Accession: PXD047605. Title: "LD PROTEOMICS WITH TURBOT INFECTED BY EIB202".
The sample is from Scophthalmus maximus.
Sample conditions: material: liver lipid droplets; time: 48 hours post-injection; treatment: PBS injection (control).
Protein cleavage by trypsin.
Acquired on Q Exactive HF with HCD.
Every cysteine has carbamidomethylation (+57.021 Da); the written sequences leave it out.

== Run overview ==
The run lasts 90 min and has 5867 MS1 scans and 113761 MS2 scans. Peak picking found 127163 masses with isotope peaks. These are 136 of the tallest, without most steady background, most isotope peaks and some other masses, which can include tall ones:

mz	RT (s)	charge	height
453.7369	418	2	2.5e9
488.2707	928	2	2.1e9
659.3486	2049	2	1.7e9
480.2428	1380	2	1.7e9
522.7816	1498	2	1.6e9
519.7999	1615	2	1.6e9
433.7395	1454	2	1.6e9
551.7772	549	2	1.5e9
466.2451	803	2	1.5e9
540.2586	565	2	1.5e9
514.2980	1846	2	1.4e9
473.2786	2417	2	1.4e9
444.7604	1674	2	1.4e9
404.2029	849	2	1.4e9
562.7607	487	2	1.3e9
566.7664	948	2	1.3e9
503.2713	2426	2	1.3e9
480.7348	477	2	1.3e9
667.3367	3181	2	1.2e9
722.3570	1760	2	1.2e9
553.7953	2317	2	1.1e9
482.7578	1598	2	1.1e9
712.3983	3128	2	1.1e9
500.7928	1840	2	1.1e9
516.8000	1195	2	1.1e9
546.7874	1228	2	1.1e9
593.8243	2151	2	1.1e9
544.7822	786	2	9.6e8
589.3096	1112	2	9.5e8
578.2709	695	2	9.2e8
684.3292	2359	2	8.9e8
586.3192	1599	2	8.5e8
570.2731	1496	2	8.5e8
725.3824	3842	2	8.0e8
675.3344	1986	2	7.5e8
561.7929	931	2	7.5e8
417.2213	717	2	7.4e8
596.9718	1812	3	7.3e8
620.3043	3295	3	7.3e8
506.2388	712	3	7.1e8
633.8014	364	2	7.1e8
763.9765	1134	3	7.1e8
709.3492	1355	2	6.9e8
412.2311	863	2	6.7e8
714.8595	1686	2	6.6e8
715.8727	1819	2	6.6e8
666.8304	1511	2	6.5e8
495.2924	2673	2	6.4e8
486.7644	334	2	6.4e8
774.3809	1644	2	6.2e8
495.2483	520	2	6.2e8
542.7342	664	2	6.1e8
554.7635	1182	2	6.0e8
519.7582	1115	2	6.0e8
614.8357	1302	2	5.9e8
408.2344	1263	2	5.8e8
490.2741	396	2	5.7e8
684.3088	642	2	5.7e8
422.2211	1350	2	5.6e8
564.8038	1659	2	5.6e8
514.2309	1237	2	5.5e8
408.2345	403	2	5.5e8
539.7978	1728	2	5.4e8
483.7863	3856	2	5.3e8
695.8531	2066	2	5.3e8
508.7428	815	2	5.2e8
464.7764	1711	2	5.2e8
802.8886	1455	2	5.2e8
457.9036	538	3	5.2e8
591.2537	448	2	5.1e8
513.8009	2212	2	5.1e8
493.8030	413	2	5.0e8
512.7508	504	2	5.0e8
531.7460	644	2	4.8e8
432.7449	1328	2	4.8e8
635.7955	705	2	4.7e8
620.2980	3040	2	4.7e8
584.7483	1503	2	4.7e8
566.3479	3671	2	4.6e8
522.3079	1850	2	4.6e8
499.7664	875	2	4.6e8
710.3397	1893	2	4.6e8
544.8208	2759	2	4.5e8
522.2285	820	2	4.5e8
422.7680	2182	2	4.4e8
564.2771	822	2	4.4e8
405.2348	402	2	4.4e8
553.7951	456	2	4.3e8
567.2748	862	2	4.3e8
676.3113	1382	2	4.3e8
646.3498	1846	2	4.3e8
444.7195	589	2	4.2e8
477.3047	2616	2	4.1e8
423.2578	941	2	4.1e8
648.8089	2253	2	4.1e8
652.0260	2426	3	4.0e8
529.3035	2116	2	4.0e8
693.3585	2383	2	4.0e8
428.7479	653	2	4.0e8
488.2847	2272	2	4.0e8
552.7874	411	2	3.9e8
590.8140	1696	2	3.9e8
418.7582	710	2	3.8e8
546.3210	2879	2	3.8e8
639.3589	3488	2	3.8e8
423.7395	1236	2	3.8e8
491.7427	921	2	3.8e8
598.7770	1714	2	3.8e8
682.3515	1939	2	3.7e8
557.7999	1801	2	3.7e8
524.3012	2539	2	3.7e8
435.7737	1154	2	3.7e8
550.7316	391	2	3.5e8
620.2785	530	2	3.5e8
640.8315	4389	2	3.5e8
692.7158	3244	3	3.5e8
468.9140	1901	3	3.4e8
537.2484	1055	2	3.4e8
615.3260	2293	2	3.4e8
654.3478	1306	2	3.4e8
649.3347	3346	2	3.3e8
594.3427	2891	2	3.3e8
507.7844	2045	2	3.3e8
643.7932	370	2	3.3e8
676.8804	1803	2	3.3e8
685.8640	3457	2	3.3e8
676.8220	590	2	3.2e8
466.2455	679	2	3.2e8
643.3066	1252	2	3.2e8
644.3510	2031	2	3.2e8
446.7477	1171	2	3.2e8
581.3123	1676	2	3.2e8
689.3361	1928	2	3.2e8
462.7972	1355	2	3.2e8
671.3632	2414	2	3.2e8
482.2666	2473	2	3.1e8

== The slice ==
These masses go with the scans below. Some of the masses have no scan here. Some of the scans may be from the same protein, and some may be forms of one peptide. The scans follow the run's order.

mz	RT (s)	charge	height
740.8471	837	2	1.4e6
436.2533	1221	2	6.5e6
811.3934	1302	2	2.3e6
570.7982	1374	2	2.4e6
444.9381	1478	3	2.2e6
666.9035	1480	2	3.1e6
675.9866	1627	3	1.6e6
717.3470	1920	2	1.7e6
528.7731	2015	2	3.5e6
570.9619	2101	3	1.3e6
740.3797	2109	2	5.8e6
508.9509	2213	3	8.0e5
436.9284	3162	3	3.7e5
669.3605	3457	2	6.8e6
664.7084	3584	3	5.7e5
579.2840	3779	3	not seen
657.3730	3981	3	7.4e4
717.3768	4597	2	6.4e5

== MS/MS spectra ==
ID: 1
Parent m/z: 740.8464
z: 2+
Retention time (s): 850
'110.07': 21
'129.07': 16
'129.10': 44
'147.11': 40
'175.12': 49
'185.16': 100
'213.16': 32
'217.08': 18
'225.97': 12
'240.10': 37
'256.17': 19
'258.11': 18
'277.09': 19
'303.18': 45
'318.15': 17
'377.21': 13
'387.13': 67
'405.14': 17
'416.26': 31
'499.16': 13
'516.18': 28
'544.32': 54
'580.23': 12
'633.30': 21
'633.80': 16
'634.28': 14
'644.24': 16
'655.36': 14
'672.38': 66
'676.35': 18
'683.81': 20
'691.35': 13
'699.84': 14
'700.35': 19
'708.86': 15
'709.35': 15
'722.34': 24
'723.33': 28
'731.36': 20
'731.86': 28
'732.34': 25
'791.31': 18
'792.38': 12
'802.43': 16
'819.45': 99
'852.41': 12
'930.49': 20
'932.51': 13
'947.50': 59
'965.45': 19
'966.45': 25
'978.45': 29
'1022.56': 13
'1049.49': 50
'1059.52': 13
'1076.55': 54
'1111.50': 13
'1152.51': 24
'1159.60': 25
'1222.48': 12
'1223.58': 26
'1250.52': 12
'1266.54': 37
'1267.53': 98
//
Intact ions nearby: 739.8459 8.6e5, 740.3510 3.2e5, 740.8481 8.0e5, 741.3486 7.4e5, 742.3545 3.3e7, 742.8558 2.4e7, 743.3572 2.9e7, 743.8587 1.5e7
Annotated peaks: 175.12 (y1), 240.10 (b2-H2O), 258.11 (b2), 277.09 (int M[Oxidation]E), 303.18 (y2), 387.13 (b3-H2O), 405.14 (b3), 416.26 (y3), 516.18 (b4-H2O), 544.32 (y4), 644.24 (b5-H2O), 672.38 (y5), 791.31 (b6-H2O), 802.43 (y6-NH3), 819.45 (y6), 930.49 (y7-NH3), 947.50 (y7), 1059.52 (y8-NH3), 1076.55 (y8), 1223.58 (y9)
Sequence: EQM[Oxidation]EQFQQLQR (99%)
From: Huntingtin-interacting protein 1-related protein (hip1, A0A8D3BDV7)

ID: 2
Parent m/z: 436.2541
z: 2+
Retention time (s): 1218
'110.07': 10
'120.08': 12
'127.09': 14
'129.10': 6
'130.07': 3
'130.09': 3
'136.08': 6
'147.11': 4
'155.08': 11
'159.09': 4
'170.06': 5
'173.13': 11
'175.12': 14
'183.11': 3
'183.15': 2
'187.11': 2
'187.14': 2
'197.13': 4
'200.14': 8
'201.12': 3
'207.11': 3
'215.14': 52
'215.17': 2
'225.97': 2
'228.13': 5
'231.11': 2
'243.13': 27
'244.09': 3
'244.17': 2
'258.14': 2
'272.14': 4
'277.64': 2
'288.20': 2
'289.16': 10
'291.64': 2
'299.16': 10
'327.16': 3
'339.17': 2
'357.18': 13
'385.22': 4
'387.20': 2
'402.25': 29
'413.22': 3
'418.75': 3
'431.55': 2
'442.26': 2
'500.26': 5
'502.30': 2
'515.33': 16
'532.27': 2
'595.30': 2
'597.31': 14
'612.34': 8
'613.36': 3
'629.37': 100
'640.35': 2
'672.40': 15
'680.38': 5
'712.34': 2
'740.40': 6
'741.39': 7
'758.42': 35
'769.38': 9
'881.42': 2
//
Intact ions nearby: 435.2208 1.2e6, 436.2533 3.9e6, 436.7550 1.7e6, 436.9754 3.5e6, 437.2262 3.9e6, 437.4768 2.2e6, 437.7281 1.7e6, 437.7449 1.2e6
Annotated peaks: 175.12 (y1), 200.14 (int NI-CO), 215.14 (a2), 228.13 (int NI), 243.13 (b2), 244.09 (int EN), 272.14 (y2-NH3), 289.16 (y2), 339.17 (b3-H2O), 357.18 (b3), 385.22 (y3-NH3), 402.25 (y3), 515.33 (y4), 612.34 (y5-NH3), 629.37 (y5), 740.40 (y6-H2O), 741.39 (y6-NH3), 758.42 (y6)
Sequence: LENILNR (99%)
From: Exocyst complex component 2 (EXOC2, A0A8D3B5S6)

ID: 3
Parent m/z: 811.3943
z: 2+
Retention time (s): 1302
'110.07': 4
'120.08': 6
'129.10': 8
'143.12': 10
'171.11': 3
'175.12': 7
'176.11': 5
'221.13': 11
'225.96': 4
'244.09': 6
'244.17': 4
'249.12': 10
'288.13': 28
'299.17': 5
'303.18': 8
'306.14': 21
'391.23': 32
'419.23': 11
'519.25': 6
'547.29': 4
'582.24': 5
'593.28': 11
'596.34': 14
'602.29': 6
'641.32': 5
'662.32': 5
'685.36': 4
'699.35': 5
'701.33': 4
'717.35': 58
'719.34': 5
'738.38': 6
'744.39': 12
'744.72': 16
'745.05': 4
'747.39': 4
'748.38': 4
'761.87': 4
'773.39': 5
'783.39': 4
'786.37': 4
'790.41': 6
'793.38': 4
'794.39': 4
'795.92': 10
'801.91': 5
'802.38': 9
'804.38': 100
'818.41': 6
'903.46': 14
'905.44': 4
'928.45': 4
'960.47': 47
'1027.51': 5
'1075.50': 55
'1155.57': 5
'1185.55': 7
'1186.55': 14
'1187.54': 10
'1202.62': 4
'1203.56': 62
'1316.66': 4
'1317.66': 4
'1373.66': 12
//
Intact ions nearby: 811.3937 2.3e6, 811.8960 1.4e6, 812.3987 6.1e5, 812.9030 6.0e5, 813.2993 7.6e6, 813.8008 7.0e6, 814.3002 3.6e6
Annotated peaks: 120.08 (Imm-F), 143.12 (int GI-CO), 171.11 (int GI), 175.12 (y1), 221.13 (a2), 244.09 (int QD), 249.12 (b2), 288.13 (b3-H2O), 299.17 (int GIQ), 303.18 (y2), 306.14 (b3), 391.23 (a4), 419.23 (b4), 519.25 (y4), 547.29 (b5), 593.28 (y11-H2O^2+), 602.29 (y11^2+), 662.32 (b6), 699.35 (y6-H2O), 701.33 (b7-H2O), 717.35 (y6), 719.34 (b7), 786.37 (y7-H2O), 790.41 (a8), 802.38 (precursor-H2O^2+), 804.38 (y7), 818.41 (b8), 903.46 (y8), 905.44 (b9), 960.47 (y9), 1075.50 (y10), 1185.55 (y11-H2O), 1186.55 (y11-NH3), 1203.56 (y11), 1316.66 (y12), 1317.66 (y12 isotope), 1373.66 (y13)
Sequence: FTGIQDGVSPTSEQR (99%)
From: Exocyst complex component 2 (EXOC2, A0A8D3B5S6)

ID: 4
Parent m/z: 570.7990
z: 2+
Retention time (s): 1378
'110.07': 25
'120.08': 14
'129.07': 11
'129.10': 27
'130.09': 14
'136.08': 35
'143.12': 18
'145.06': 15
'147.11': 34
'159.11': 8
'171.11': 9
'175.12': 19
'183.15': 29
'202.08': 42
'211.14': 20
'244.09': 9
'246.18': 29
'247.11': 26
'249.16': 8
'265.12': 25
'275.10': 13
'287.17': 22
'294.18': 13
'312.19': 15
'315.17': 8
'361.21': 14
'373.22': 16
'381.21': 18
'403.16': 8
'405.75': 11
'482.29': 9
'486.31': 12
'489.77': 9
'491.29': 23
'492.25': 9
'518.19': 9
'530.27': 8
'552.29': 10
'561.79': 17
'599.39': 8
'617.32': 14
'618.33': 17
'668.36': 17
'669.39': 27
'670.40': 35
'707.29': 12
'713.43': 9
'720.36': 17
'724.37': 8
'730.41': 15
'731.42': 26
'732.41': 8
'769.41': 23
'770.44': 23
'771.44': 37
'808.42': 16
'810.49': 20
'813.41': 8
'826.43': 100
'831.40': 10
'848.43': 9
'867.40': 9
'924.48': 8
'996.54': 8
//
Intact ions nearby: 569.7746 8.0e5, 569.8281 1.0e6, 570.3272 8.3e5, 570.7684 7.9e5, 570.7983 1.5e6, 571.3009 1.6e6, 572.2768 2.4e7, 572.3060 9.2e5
Annotated peaks: 120.08 (Imm-F), 129.10 (y1-H2O), 130.09 (y1-NH3), 145.06 (b2), 147.11 (y1), 202.08 (b3), 287.17 (a4), 294.18 (y2), 315.17 (b4), 381.21 (y3), 489.77 (y10-H2O^2+), 561.79 (precursor-H2O^2+), 668.36 (y6), 769.41 (y7), 808.42 (y8-H2O), 826.43 (y8), 996.54 (y10)
Sequence: SGGLGTSTVSFK (99%)
From: Exocyst complex component 2 (EXOC2, A0A8D3B5S6)

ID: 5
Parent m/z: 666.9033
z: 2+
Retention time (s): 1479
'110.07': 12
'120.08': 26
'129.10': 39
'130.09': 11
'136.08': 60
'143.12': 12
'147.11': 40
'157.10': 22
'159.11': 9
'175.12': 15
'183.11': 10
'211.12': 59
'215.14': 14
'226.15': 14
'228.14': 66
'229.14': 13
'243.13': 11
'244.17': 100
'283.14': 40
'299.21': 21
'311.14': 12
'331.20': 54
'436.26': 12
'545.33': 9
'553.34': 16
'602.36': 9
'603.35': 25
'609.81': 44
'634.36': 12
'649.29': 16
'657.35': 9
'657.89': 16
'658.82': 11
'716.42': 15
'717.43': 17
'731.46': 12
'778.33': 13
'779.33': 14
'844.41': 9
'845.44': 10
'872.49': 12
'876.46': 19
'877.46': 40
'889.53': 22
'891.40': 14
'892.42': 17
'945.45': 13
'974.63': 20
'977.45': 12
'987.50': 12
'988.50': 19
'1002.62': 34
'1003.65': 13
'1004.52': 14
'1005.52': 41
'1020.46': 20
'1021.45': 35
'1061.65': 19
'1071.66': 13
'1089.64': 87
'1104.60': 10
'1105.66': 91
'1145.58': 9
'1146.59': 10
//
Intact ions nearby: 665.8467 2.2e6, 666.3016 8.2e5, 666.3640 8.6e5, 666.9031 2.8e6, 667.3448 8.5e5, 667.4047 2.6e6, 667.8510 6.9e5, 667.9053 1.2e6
Annotated peaks: 129.10 (y1-H2O), 130.09 (y1-NH3), 147.11 (y1), 211.12 (b2-NH3), 226.15 (y2-H2O), 244.17 (y2), 331.20 (y3), 436.26 (b9-H2O^2+), 545.33 (b11^2+), 553.34 (y11^2+), 602.36 (y6), 657.89 (precursor-H2O^2+), 731.46 (b7), 872.49 (b9-NH3), 889.53 (b9), 1002.62 (b10), 1061.65 (a11), 1071.66 (b11-H2O), 1089.64 (b11), 1105.66 (y11)
Sequence: ARPPPLVTGISPK (99%)
From: Exocyst complex component 2 (EXOC2, A0A8D3B5S6)

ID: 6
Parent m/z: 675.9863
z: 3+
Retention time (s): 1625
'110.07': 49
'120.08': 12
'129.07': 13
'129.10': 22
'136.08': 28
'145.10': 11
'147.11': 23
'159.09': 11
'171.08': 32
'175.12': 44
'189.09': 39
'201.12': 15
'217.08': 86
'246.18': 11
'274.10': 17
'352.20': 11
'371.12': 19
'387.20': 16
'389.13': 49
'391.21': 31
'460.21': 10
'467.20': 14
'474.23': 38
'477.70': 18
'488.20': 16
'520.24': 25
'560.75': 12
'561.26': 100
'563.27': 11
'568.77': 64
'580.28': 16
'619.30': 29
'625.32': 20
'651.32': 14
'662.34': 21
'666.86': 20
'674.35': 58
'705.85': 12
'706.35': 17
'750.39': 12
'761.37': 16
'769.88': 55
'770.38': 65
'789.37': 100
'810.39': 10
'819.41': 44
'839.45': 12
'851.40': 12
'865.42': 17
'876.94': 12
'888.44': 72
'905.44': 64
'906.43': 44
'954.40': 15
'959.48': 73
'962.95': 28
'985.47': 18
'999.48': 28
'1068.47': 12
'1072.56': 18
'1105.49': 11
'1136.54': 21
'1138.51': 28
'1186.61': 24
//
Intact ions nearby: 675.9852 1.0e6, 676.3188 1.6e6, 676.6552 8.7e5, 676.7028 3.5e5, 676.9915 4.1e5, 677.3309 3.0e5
Annotated peaks: 110.07 (Imm-H), 129.07 (int GA), 175.12 (y1), 189.09 (a2), 201.12 (int LS), 217.08 (b2), 274.10 (b3), 371.12 (b4-H2O), 387.20 (y3), 389.13 (b4), 460.21 (a5), 474.23 (y4), 477.70 (b10^2+), 488.20 (b5), 560.75 (b12-H2O^2+), 561.26 (y5), 619.30 (b13^2+), 662.34 (y12^2+), 674.35 (y6), 705.85 (y13^2+), 706.35 (y13^2+ isotope), 761.37 (y15-NH3^2+), 769.88 (y15^2+), 770.38 (y15^2+ isotope), 789.37 (y7), 819.41 (y16^2+), 876.94 (y17^2+), 888.44 (y8), 905.44 (y18^2+), 954.40 (b10), 959.48 (y9), 962.95 (y19^2+), 1072.56 (y10), 1138.51 (b12), 1186.61 (y11)
Sequence: TDGDVGASHNIAVDLSSPDR (99%)
From: Exocyst complex component 2 (EXOC2, A0A8D3B5S6)

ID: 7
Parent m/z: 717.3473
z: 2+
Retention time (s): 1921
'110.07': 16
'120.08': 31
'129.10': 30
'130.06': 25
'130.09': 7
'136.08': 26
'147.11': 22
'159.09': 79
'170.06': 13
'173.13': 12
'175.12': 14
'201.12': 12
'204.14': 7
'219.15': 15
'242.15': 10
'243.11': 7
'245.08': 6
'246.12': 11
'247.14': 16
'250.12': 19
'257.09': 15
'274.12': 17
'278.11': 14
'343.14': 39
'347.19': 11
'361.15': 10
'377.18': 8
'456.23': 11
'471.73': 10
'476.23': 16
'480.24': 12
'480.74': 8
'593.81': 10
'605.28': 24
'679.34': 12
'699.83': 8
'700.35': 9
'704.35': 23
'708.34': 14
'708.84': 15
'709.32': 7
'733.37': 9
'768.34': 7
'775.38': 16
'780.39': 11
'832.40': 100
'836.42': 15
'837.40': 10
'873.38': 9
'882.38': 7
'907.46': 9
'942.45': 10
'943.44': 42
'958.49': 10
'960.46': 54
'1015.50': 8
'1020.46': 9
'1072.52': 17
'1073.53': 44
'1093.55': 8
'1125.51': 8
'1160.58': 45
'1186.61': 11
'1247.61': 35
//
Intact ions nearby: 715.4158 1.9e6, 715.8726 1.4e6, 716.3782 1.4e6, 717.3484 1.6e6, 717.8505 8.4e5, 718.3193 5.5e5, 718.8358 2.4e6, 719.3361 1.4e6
Annotated peaks: 129.10 (y1-H2O), 130.09 (y1-NH3), 147.11 (y1), 159.09 (Imm-W), 173.13 (int SL-CO), 201.12 (int SL), 242.15 (int LQ), 246.12 (a2), 274.12 (b2), 343.14 (b3-H2O), 347.19 (y3), 361.15 (b3), 456.23 (b4-H2O), 471.73 (y9-H2O^2+), 476.23 (y4), 480.74 (y9^2+), 605.28 (y5), 704.35 (y6), 708.34 (precursor-H2O^2+), 708.84 (precursor-NH3^2+), 775.38 (y7), 832.40 (y8), 942.45 (y9-H2O), 943.44 (y9-NH3), 960.46 (y9), 1073.53 (y10), 1160.58 (y11), 1247.61 (y12)
Sequence: WSSLQGAVEEAEK (99%)
From: Huntingtin-interacting protein 1-related protein (hip1, A0A8D3BDV7)

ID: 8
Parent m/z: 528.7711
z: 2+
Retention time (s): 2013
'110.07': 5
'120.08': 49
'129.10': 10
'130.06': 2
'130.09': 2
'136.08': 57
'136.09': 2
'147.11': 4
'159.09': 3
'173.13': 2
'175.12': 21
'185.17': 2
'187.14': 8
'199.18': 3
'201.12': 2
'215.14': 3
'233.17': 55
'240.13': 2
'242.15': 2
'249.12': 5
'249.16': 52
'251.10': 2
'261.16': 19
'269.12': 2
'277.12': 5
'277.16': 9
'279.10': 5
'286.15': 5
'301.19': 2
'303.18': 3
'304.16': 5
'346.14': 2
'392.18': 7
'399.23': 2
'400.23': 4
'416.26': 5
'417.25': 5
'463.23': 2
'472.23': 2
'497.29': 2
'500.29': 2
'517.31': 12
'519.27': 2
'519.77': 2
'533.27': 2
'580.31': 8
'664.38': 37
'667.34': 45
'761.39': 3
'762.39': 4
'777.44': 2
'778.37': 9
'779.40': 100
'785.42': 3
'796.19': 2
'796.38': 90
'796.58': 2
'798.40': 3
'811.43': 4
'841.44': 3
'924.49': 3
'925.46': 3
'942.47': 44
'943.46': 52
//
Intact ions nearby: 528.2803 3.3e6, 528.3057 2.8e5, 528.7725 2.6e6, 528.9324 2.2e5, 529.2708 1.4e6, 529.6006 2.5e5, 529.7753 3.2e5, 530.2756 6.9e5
Annotated peaks: 120.08 (Imm-F), 136.08 (Imm-Y), 175.12 (y1), 233.17 (a2), 249.12 (int FE-CO), 251.10 (int SY), 261.16 (b2), 277.12 (int FE), 286.15 (y2-H2O), 304.16 (y2), 399.23 (y3-H2O), 417.25 (y3), 463.23 (y7-H2O^2+), 472.23 (y7^2+), 580.31 (y4), 667.34 (y5), 778.37 (y6-H2O), 796.38 (y6)
Sequence: LFESYIER (99%)
From: Exocyst complex component 2 (EXOC2, A0A8D3B5S6)
Probably mixed in: IYDFTIQR (2+, m/z 528.28): 277.16 (b2), 303.18 (y2), 392.18 (b3), 416.26 (y3), 517.31 (y4), 664.38 (y5), 779.40 (y6), 942.47 (y7)

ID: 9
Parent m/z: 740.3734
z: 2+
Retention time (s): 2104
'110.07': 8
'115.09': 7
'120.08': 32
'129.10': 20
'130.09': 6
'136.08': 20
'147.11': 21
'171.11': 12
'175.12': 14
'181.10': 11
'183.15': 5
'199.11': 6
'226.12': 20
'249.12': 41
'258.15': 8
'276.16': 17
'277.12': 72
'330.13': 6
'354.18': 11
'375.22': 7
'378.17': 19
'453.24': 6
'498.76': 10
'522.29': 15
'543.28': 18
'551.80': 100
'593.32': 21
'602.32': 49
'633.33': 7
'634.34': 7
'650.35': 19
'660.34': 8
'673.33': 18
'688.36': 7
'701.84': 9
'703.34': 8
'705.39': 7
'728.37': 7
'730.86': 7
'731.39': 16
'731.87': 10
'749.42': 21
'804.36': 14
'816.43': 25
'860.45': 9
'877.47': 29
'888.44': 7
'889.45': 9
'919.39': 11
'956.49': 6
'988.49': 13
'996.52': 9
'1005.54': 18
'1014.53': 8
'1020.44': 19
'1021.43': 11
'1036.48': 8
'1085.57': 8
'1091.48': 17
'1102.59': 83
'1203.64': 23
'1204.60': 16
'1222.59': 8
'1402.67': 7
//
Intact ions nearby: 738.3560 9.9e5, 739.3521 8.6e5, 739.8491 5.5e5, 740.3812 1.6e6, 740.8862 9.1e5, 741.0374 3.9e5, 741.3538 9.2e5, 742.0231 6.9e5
Annotated peaks: 120.08 (Imm-F), 129.10 (y1-H2O), 130.09 (y1-NH3), 147.11 (y1), 171.11 (int TP-CO), 181.10 (int TP-H2O), 199.11 (int TP), 226.12 (int PQ), 249.12 (a2), 258.15 (y2-H2O), 276.16 (y2), 277.12 (b2), 354.18 (int PQQ), 375.22 (y3), 378.17 (b3), 453.24 (int PQQV), 522.29 (y4), 543.28 (y9-NH3^2+), 551.80 (y9^2+), 593.32 (y10-H2O^2+), 602.32 (y10^2+), 633.33 (y5-NH3), 650.35 (y5), 728.37 (int PQQVQF), 731.87 (precursor-NH3^2+), 749.42 (y6), 860.45 (y7-NH3), 877.47 (y7), 1005.54 (y8), 1085.57 (y9-NH3), 1102.59 (y9), 1203.64 (y10), 1204.60 (b10)
Sequence: FETPQQVQFVEK (90%)
From: Exocyst complex component 2 (EXOC2, A0A8D3B5S6)

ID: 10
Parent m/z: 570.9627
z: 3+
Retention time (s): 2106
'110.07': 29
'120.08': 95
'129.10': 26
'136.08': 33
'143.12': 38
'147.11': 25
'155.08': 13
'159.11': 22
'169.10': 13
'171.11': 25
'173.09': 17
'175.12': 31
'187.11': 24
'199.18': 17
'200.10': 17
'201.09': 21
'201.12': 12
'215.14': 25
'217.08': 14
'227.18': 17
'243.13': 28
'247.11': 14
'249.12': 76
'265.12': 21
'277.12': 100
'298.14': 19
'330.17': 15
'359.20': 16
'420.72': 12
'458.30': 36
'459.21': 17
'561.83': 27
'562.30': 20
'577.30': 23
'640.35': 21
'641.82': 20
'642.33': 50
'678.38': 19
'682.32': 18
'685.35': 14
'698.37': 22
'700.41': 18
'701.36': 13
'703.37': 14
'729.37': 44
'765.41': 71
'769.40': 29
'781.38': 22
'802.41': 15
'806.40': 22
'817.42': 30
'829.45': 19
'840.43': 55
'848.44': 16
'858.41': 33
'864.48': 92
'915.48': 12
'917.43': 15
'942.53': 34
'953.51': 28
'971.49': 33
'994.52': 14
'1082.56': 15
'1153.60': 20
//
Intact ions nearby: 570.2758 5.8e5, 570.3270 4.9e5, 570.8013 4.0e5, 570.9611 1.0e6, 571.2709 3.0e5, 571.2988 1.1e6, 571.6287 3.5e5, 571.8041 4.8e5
Annotated peaks: 110.07 (Imm-H), 159.11 (a2), 169.10 (b2-H2O), 175.12 (y1), 187.11 (b2), 298.14 (b3-H2O), 420.72 (y7^2+), 577.30 (y10^2+), 640.35 (y5), 641.82 (y11^2+), 698.37 (y12^2+), 769.40 (y6), 806.40 (y14^2+), 840.43 (y7), 953.51 (y8), 1082.56 (y9), 1153.60 (y10)
Sequence: VSELEAELAEQSHLR (99%)
From: Huntingtin-interacting protein 1-related protein (hip1, A0A8D3BDV7)

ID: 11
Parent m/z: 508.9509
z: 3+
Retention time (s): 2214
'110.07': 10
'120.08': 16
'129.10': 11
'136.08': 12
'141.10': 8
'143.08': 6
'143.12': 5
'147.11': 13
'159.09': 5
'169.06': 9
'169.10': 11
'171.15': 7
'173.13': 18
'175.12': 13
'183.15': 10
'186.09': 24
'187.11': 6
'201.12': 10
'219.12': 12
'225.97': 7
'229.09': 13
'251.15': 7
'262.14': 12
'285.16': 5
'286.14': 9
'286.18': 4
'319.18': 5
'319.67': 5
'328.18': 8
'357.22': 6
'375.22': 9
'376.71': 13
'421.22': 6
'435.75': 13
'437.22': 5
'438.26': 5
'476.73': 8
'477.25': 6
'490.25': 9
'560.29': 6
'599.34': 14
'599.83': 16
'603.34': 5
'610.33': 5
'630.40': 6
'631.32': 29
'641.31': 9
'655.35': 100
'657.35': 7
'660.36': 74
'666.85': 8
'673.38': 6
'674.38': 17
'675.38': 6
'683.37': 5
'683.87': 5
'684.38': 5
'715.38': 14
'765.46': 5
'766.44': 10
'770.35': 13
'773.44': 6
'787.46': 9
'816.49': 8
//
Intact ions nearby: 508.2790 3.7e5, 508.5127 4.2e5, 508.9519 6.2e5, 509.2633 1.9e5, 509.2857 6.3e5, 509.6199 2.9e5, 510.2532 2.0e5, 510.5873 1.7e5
Annotated peaks: 129.10 (y1-H2O), 147.11 (y1), 173.13 (a2), 201.12 (b2), 262.14 (y2), 286.14 (int GID), 319.18 (b6-H2O^2+), 319.67 (b6-NH3^2+), 328.18 (b6^2+), 357.22 (b3), 375.22 (y3), 376.71 (b7^2+), 435.75 (y8^2+), 490.25 (y4), 603.34 (y5), 655.35 (b6), 660.36 (y6), 773.44 (y7)
Sequence: SLRPSNPLGIDIDK (99%)
From: Exocyst complex component 2 (EXOC2, A0A8D3B5S6)

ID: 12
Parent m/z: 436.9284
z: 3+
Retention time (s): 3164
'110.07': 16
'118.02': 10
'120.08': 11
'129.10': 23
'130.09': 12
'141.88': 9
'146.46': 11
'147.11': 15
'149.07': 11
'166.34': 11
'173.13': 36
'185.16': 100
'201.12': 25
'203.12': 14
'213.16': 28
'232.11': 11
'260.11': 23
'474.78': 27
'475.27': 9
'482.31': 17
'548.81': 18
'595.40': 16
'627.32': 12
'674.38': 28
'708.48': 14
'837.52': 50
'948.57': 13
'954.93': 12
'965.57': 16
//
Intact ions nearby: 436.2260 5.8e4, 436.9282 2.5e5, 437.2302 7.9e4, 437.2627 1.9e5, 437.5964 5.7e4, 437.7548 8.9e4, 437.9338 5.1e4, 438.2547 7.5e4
Annotated peaks: 110.07 (Imm-H), 129.10 (y1-H2O), 130.09 (y1-NH3), 147.11 (y1), 173.13 (y3^2+), 185.16 (a2), 213.16 (b2), 232.11 (int MQ-CO), 260.11 (int MQ), 474.78 (y8-NH3^2+), 482.31 (y4), 548.81 (y9^2+), 595.40 (y5), 708.48 (y6), 837.52 (y7), 965.57 (y8)
Sequence: LVMQELLHVVK (99%)
From: Putative importin-8 (SMAX5B_005482, A0A2U9B1R6)

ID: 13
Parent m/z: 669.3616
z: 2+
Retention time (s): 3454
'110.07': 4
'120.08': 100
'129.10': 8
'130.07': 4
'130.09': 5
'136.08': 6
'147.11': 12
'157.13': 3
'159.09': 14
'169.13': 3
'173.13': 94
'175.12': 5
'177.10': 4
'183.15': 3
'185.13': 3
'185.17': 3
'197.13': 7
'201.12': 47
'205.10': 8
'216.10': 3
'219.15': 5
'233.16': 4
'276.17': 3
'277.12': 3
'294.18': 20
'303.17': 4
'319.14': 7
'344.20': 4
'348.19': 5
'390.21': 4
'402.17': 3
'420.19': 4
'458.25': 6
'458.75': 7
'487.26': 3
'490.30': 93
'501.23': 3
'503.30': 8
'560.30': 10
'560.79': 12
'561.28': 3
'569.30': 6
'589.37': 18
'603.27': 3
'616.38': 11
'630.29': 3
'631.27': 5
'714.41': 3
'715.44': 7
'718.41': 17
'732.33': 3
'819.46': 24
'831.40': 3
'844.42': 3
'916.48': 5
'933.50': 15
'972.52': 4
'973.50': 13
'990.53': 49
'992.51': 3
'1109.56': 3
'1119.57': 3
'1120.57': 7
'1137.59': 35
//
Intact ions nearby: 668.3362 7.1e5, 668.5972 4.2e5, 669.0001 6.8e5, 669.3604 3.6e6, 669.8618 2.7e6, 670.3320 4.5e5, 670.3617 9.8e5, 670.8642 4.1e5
Annotated peaks: 120.08 (Imm-F), 129.10 (y1-H2O), 130.09 (y1-NH3), 147.11 (y1), 169.13 (int VP-CO), 173.13 (a2), 177.10 (int FG-CO), 197.13 (int VP), 201.12 (b2), 205.10 (int FG), 216.10 (int NT), 276.17 (y2-H2O), 294.18 (y2), 319.14 (int FGN), 344.20 (int PVF), 348.19 (b3), 420.19 (int FGNT), 458.25 (y8-H2O^2+), 458.75 (y8-NH3^2+), 487.26 (y9-NH3^2+), 490.30 (y4), 560.30 (y10-H2O^2+), 560.79 (y10-NH3^2+), 569.30 (y10^2+), 589.37 (y5), 603.27 (b6-NH3), 718.41 (y6), 819.46 (y7), 916.48 (y8-NH3), 933.50 (y8), 972.52 (y9-H2O), 973.50 (y9-NH3), 990.53 (y9), 1119.57 (y10-H2O), 1120.57 (y10-NH3), 1137.59 (y10)
Sequence: SLFGNTEVPVFK (99%)
From: Exocyst complex component 2 (EXOC2, A0A8D3B5S6)

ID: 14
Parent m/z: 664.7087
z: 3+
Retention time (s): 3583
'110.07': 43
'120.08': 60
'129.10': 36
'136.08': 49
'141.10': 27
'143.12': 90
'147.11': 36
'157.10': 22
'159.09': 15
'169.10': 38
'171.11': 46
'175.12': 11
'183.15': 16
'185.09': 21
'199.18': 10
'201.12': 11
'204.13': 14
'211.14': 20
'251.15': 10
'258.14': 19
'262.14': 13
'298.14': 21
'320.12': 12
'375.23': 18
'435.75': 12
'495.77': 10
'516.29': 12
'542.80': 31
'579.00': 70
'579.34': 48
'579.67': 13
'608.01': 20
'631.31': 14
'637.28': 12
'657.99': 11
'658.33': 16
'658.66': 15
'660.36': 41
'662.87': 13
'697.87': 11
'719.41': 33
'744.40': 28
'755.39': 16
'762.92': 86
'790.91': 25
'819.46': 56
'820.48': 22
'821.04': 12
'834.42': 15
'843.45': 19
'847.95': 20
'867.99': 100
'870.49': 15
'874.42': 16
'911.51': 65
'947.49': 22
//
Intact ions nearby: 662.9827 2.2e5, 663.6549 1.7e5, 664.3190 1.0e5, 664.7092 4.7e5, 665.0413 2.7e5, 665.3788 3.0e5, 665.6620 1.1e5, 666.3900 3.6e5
Relative to scan 11, this peptide measures about 467.27 Da heavier. Recurring here: that scan's y1, y2, y3, y6 and y8^2+.
Annotated peaks: 129.10 (y1-H2O), 143.12 (a2), 147.11 (y1), 157.10 (int SP-CO), 171.11 (b2), 183.15 (int PL-CO), 185.09 (int SP), 201.12 (int IS), 211.14 (int PL), 258.14 (b3), 262.14 (y2), 375.23 (y3), 435.75 (y8^2+), 579.00 (y16^3+), 608.01 (y17^3+), 660.36 (y6), 662.87 (y12^2+), 719.41 (y13^2+), 762.92 (y14^2+), 819.46 (y15^2+), 867.99 (y16^2+), 870.49 (y8), 911.51 (y17^2+)
Sequence: GISPLSLRPSNPLGIDIDK (99%)
From: Exocyst complex component 2 (EXOC2, A0A8D3B5S6)

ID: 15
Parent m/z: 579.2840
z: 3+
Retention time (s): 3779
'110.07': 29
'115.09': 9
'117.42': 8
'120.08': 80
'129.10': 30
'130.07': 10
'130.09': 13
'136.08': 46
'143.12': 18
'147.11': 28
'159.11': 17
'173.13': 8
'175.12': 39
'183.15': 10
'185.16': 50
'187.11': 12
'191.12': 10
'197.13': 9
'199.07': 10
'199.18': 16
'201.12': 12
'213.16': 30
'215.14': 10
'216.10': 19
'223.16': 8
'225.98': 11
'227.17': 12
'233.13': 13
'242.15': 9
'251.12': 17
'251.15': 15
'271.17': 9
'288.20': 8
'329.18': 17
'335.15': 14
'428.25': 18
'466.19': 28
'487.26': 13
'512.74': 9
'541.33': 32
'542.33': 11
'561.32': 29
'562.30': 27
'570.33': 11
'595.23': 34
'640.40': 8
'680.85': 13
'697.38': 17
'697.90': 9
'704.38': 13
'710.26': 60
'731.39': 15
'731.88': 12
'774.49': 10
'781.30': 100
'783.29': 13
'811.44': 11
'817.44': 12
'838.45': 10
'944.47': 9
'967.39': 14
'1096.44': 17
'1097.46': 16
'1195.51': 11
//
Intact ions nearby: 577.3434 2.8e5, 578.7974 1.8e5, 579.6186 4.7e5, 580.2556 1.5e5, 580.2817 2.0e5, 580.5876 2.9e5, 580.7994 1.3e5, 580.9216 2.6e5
Annotated peaks: 175.12 (y1), 185.16 (a2), 213.16 (b2), 329.18 (int ISQ), 335.15 (y2), 428.25 (b4), 466.19 (y3), 541.33 (b5), 595.23 (y4), 640.40 (b6), 710.26 (y5), 781.30 (y6), 838.45 (b8-H2O), 967.39 (y8), 1096.44 (y9), 1195.51 (y10)
Sequence: VISQIVESVADEMCR (99%)
From: Exocyst complex component 2 (EXOC2, A0A8D3B5S6)

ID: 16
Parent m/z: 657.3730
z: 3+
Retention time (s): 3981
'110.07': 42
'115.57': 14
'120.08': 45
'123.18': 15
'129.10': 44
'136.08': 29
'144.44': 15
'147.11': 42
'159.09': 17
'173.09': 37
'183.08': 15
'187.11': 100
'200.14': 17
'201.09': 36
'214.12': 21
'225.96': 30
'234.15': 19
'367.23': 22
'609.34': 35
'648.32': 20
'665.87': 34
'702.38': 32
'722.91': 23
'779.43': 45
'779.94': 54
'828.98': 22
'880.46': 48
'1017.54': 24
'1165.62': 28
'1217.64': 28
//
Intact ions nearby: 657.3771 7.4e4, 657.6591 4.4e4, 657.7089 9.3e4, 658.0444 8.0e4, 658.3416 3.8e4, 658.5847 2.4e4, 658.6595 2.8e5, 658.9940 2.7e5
Annotated peaks: 110.07 (Imm-H), 120.08 (Imm-F), 129.10 (y1-H2O), 147.11 (y1), 173.09 (a2), 183.08 (b2-H2O), 187.11 (int VS), 201.09 (b2), 214.12 (int VN), 234.15 (y2), 609.34 (y11^2+), 665.87 (y12^2+), 779.43 (y14^2+), 828.98 (y15^2+), 1017.54 (y9), 1217.64 (y11)
Sequence: EALVNIITVHAEVFTVSK (90%)
From: Exocyst complex component 2 (EXOC2, A0A8D3B5S6)

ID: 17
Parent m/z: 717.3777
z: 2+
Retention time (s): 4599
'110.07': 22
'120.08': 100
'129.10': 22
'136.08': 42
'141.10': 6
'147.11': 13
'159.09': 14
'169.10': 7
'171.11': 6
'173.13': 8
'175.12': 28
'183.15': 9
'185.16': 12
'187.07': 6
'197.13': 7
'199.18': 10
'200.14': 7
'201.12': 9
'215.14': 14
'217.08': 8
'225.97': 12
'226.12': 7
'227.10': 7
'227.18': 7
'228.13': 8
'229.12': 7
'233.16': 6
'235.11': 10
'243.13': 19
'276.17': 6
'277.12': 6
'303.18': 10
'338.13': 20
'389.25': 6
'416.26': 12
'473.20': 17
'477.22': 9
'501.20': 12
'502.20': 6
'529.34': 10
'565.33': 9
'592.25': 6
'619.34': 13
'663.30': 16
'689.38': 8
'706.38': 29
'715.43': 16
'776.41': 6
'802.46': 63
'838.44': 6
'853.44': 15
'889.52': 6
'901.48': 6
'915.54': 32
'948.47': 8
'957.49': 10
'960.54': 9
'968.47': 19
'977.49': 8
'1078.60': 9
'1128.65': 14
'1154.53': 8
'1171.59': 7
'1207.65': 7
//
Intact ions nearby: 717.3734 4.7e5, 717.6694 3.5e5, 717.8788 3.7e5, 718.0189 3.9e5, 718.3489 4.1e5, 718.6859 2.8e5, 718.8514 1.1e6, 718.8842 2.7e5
Annotated peaks: 136.08 (Imm-Y), 159.09 (Imm-W), 175.12 (y1), 227.10 (b2), 303.18 (y3), 338.13 (b3-H2O), 416.26 (y4), 501.20 (b4-H2O), 529.34 (y5), 715.43 (y6), 802.46 (y7), 915.54 (y8), 1078.60 (y9), 1207.65 (y10)
Sequence: EPEYLSWLLGAR (99%)
From: HIT domain-containing protein (F2P81_009922, A0A6A4SY55)
Probably mixed in: IEIESFFEGEDFSETLTR (3+, m/z 717.00): 243.13 (b2), 276.17 (y2), 389.25 (y3), 619.34 (y5), 706.38 (y6), 853.44 (y7), 968.47 (y8), 1154.53 (y10)

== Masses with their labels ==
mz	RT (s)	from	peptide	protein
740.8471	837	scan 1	EQM[Oxidation]EQFQQLQR	hip1
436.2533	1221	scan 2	LENILNR	EXOC2
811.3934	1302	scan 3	FTGIQDGVSPTSEQR	EXOC2
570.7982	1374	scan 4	SGGLGTSTVSFK	EXOC2
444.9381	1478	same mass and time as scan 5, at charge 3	ARPPPLVTGISPK	EXOC2
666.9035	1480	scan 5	ARPPPLVTGISPK	EXOC2
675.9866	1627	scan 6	TDGDVGASHNIAVDLSSPDR	EXOC2
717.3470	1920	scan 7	WSSLQGAVEEAEK	hip1
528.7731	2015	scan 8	LFESYIER	EXOC2
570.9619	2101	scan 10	VSELEAELAEQSHLR	hip1
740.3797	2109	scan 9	FETPQQVQFVEK	EXOC2
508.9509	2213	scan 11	SLRPSNPLGIDIDK	EXOC2
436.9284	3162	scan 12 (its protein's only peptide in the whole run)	LVMQELLHVVK	Putative importin-8 (A0A2U9B1R6) (rests on one peptide)
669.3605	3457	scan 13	SLFGNTEVPVFK	EXOC2
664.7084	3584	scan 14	GISPLSLRPSNPLGIDIDK	EXOC2
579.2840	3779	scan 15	VISQIVESVADEMCR	EXOC2
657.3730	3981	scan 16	EALVNIITVHAEVFTVSK	EXOC2
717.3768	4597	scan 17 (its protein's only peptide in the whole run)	EPEYLSWLLGAR	HIT domain-containing protein (A0A6A4SY55) (rests on one peptide)

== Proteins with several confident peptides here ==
- Scans 1, 7 and 10: 3 peptides of Huntingtin-interacting protein 1-related protein (hip1, A0A8D3BDV7). These scans cover residues 606-620, 727-737 and 786-798 of its 1244 residues.
- Scans 2, 3, 4, 5, 6, 8, 9, 11, 13, 14, 15 and 16: 12 peptides of Exocyst complex component 2 (EXOC2, A0A8D3B5S6). These scans cover residues 4-16, 80-91, 123-141, 242-248, 311-322, 439-450, 674-708, 757-764, 799-816 and 822-836 of its 967 residues.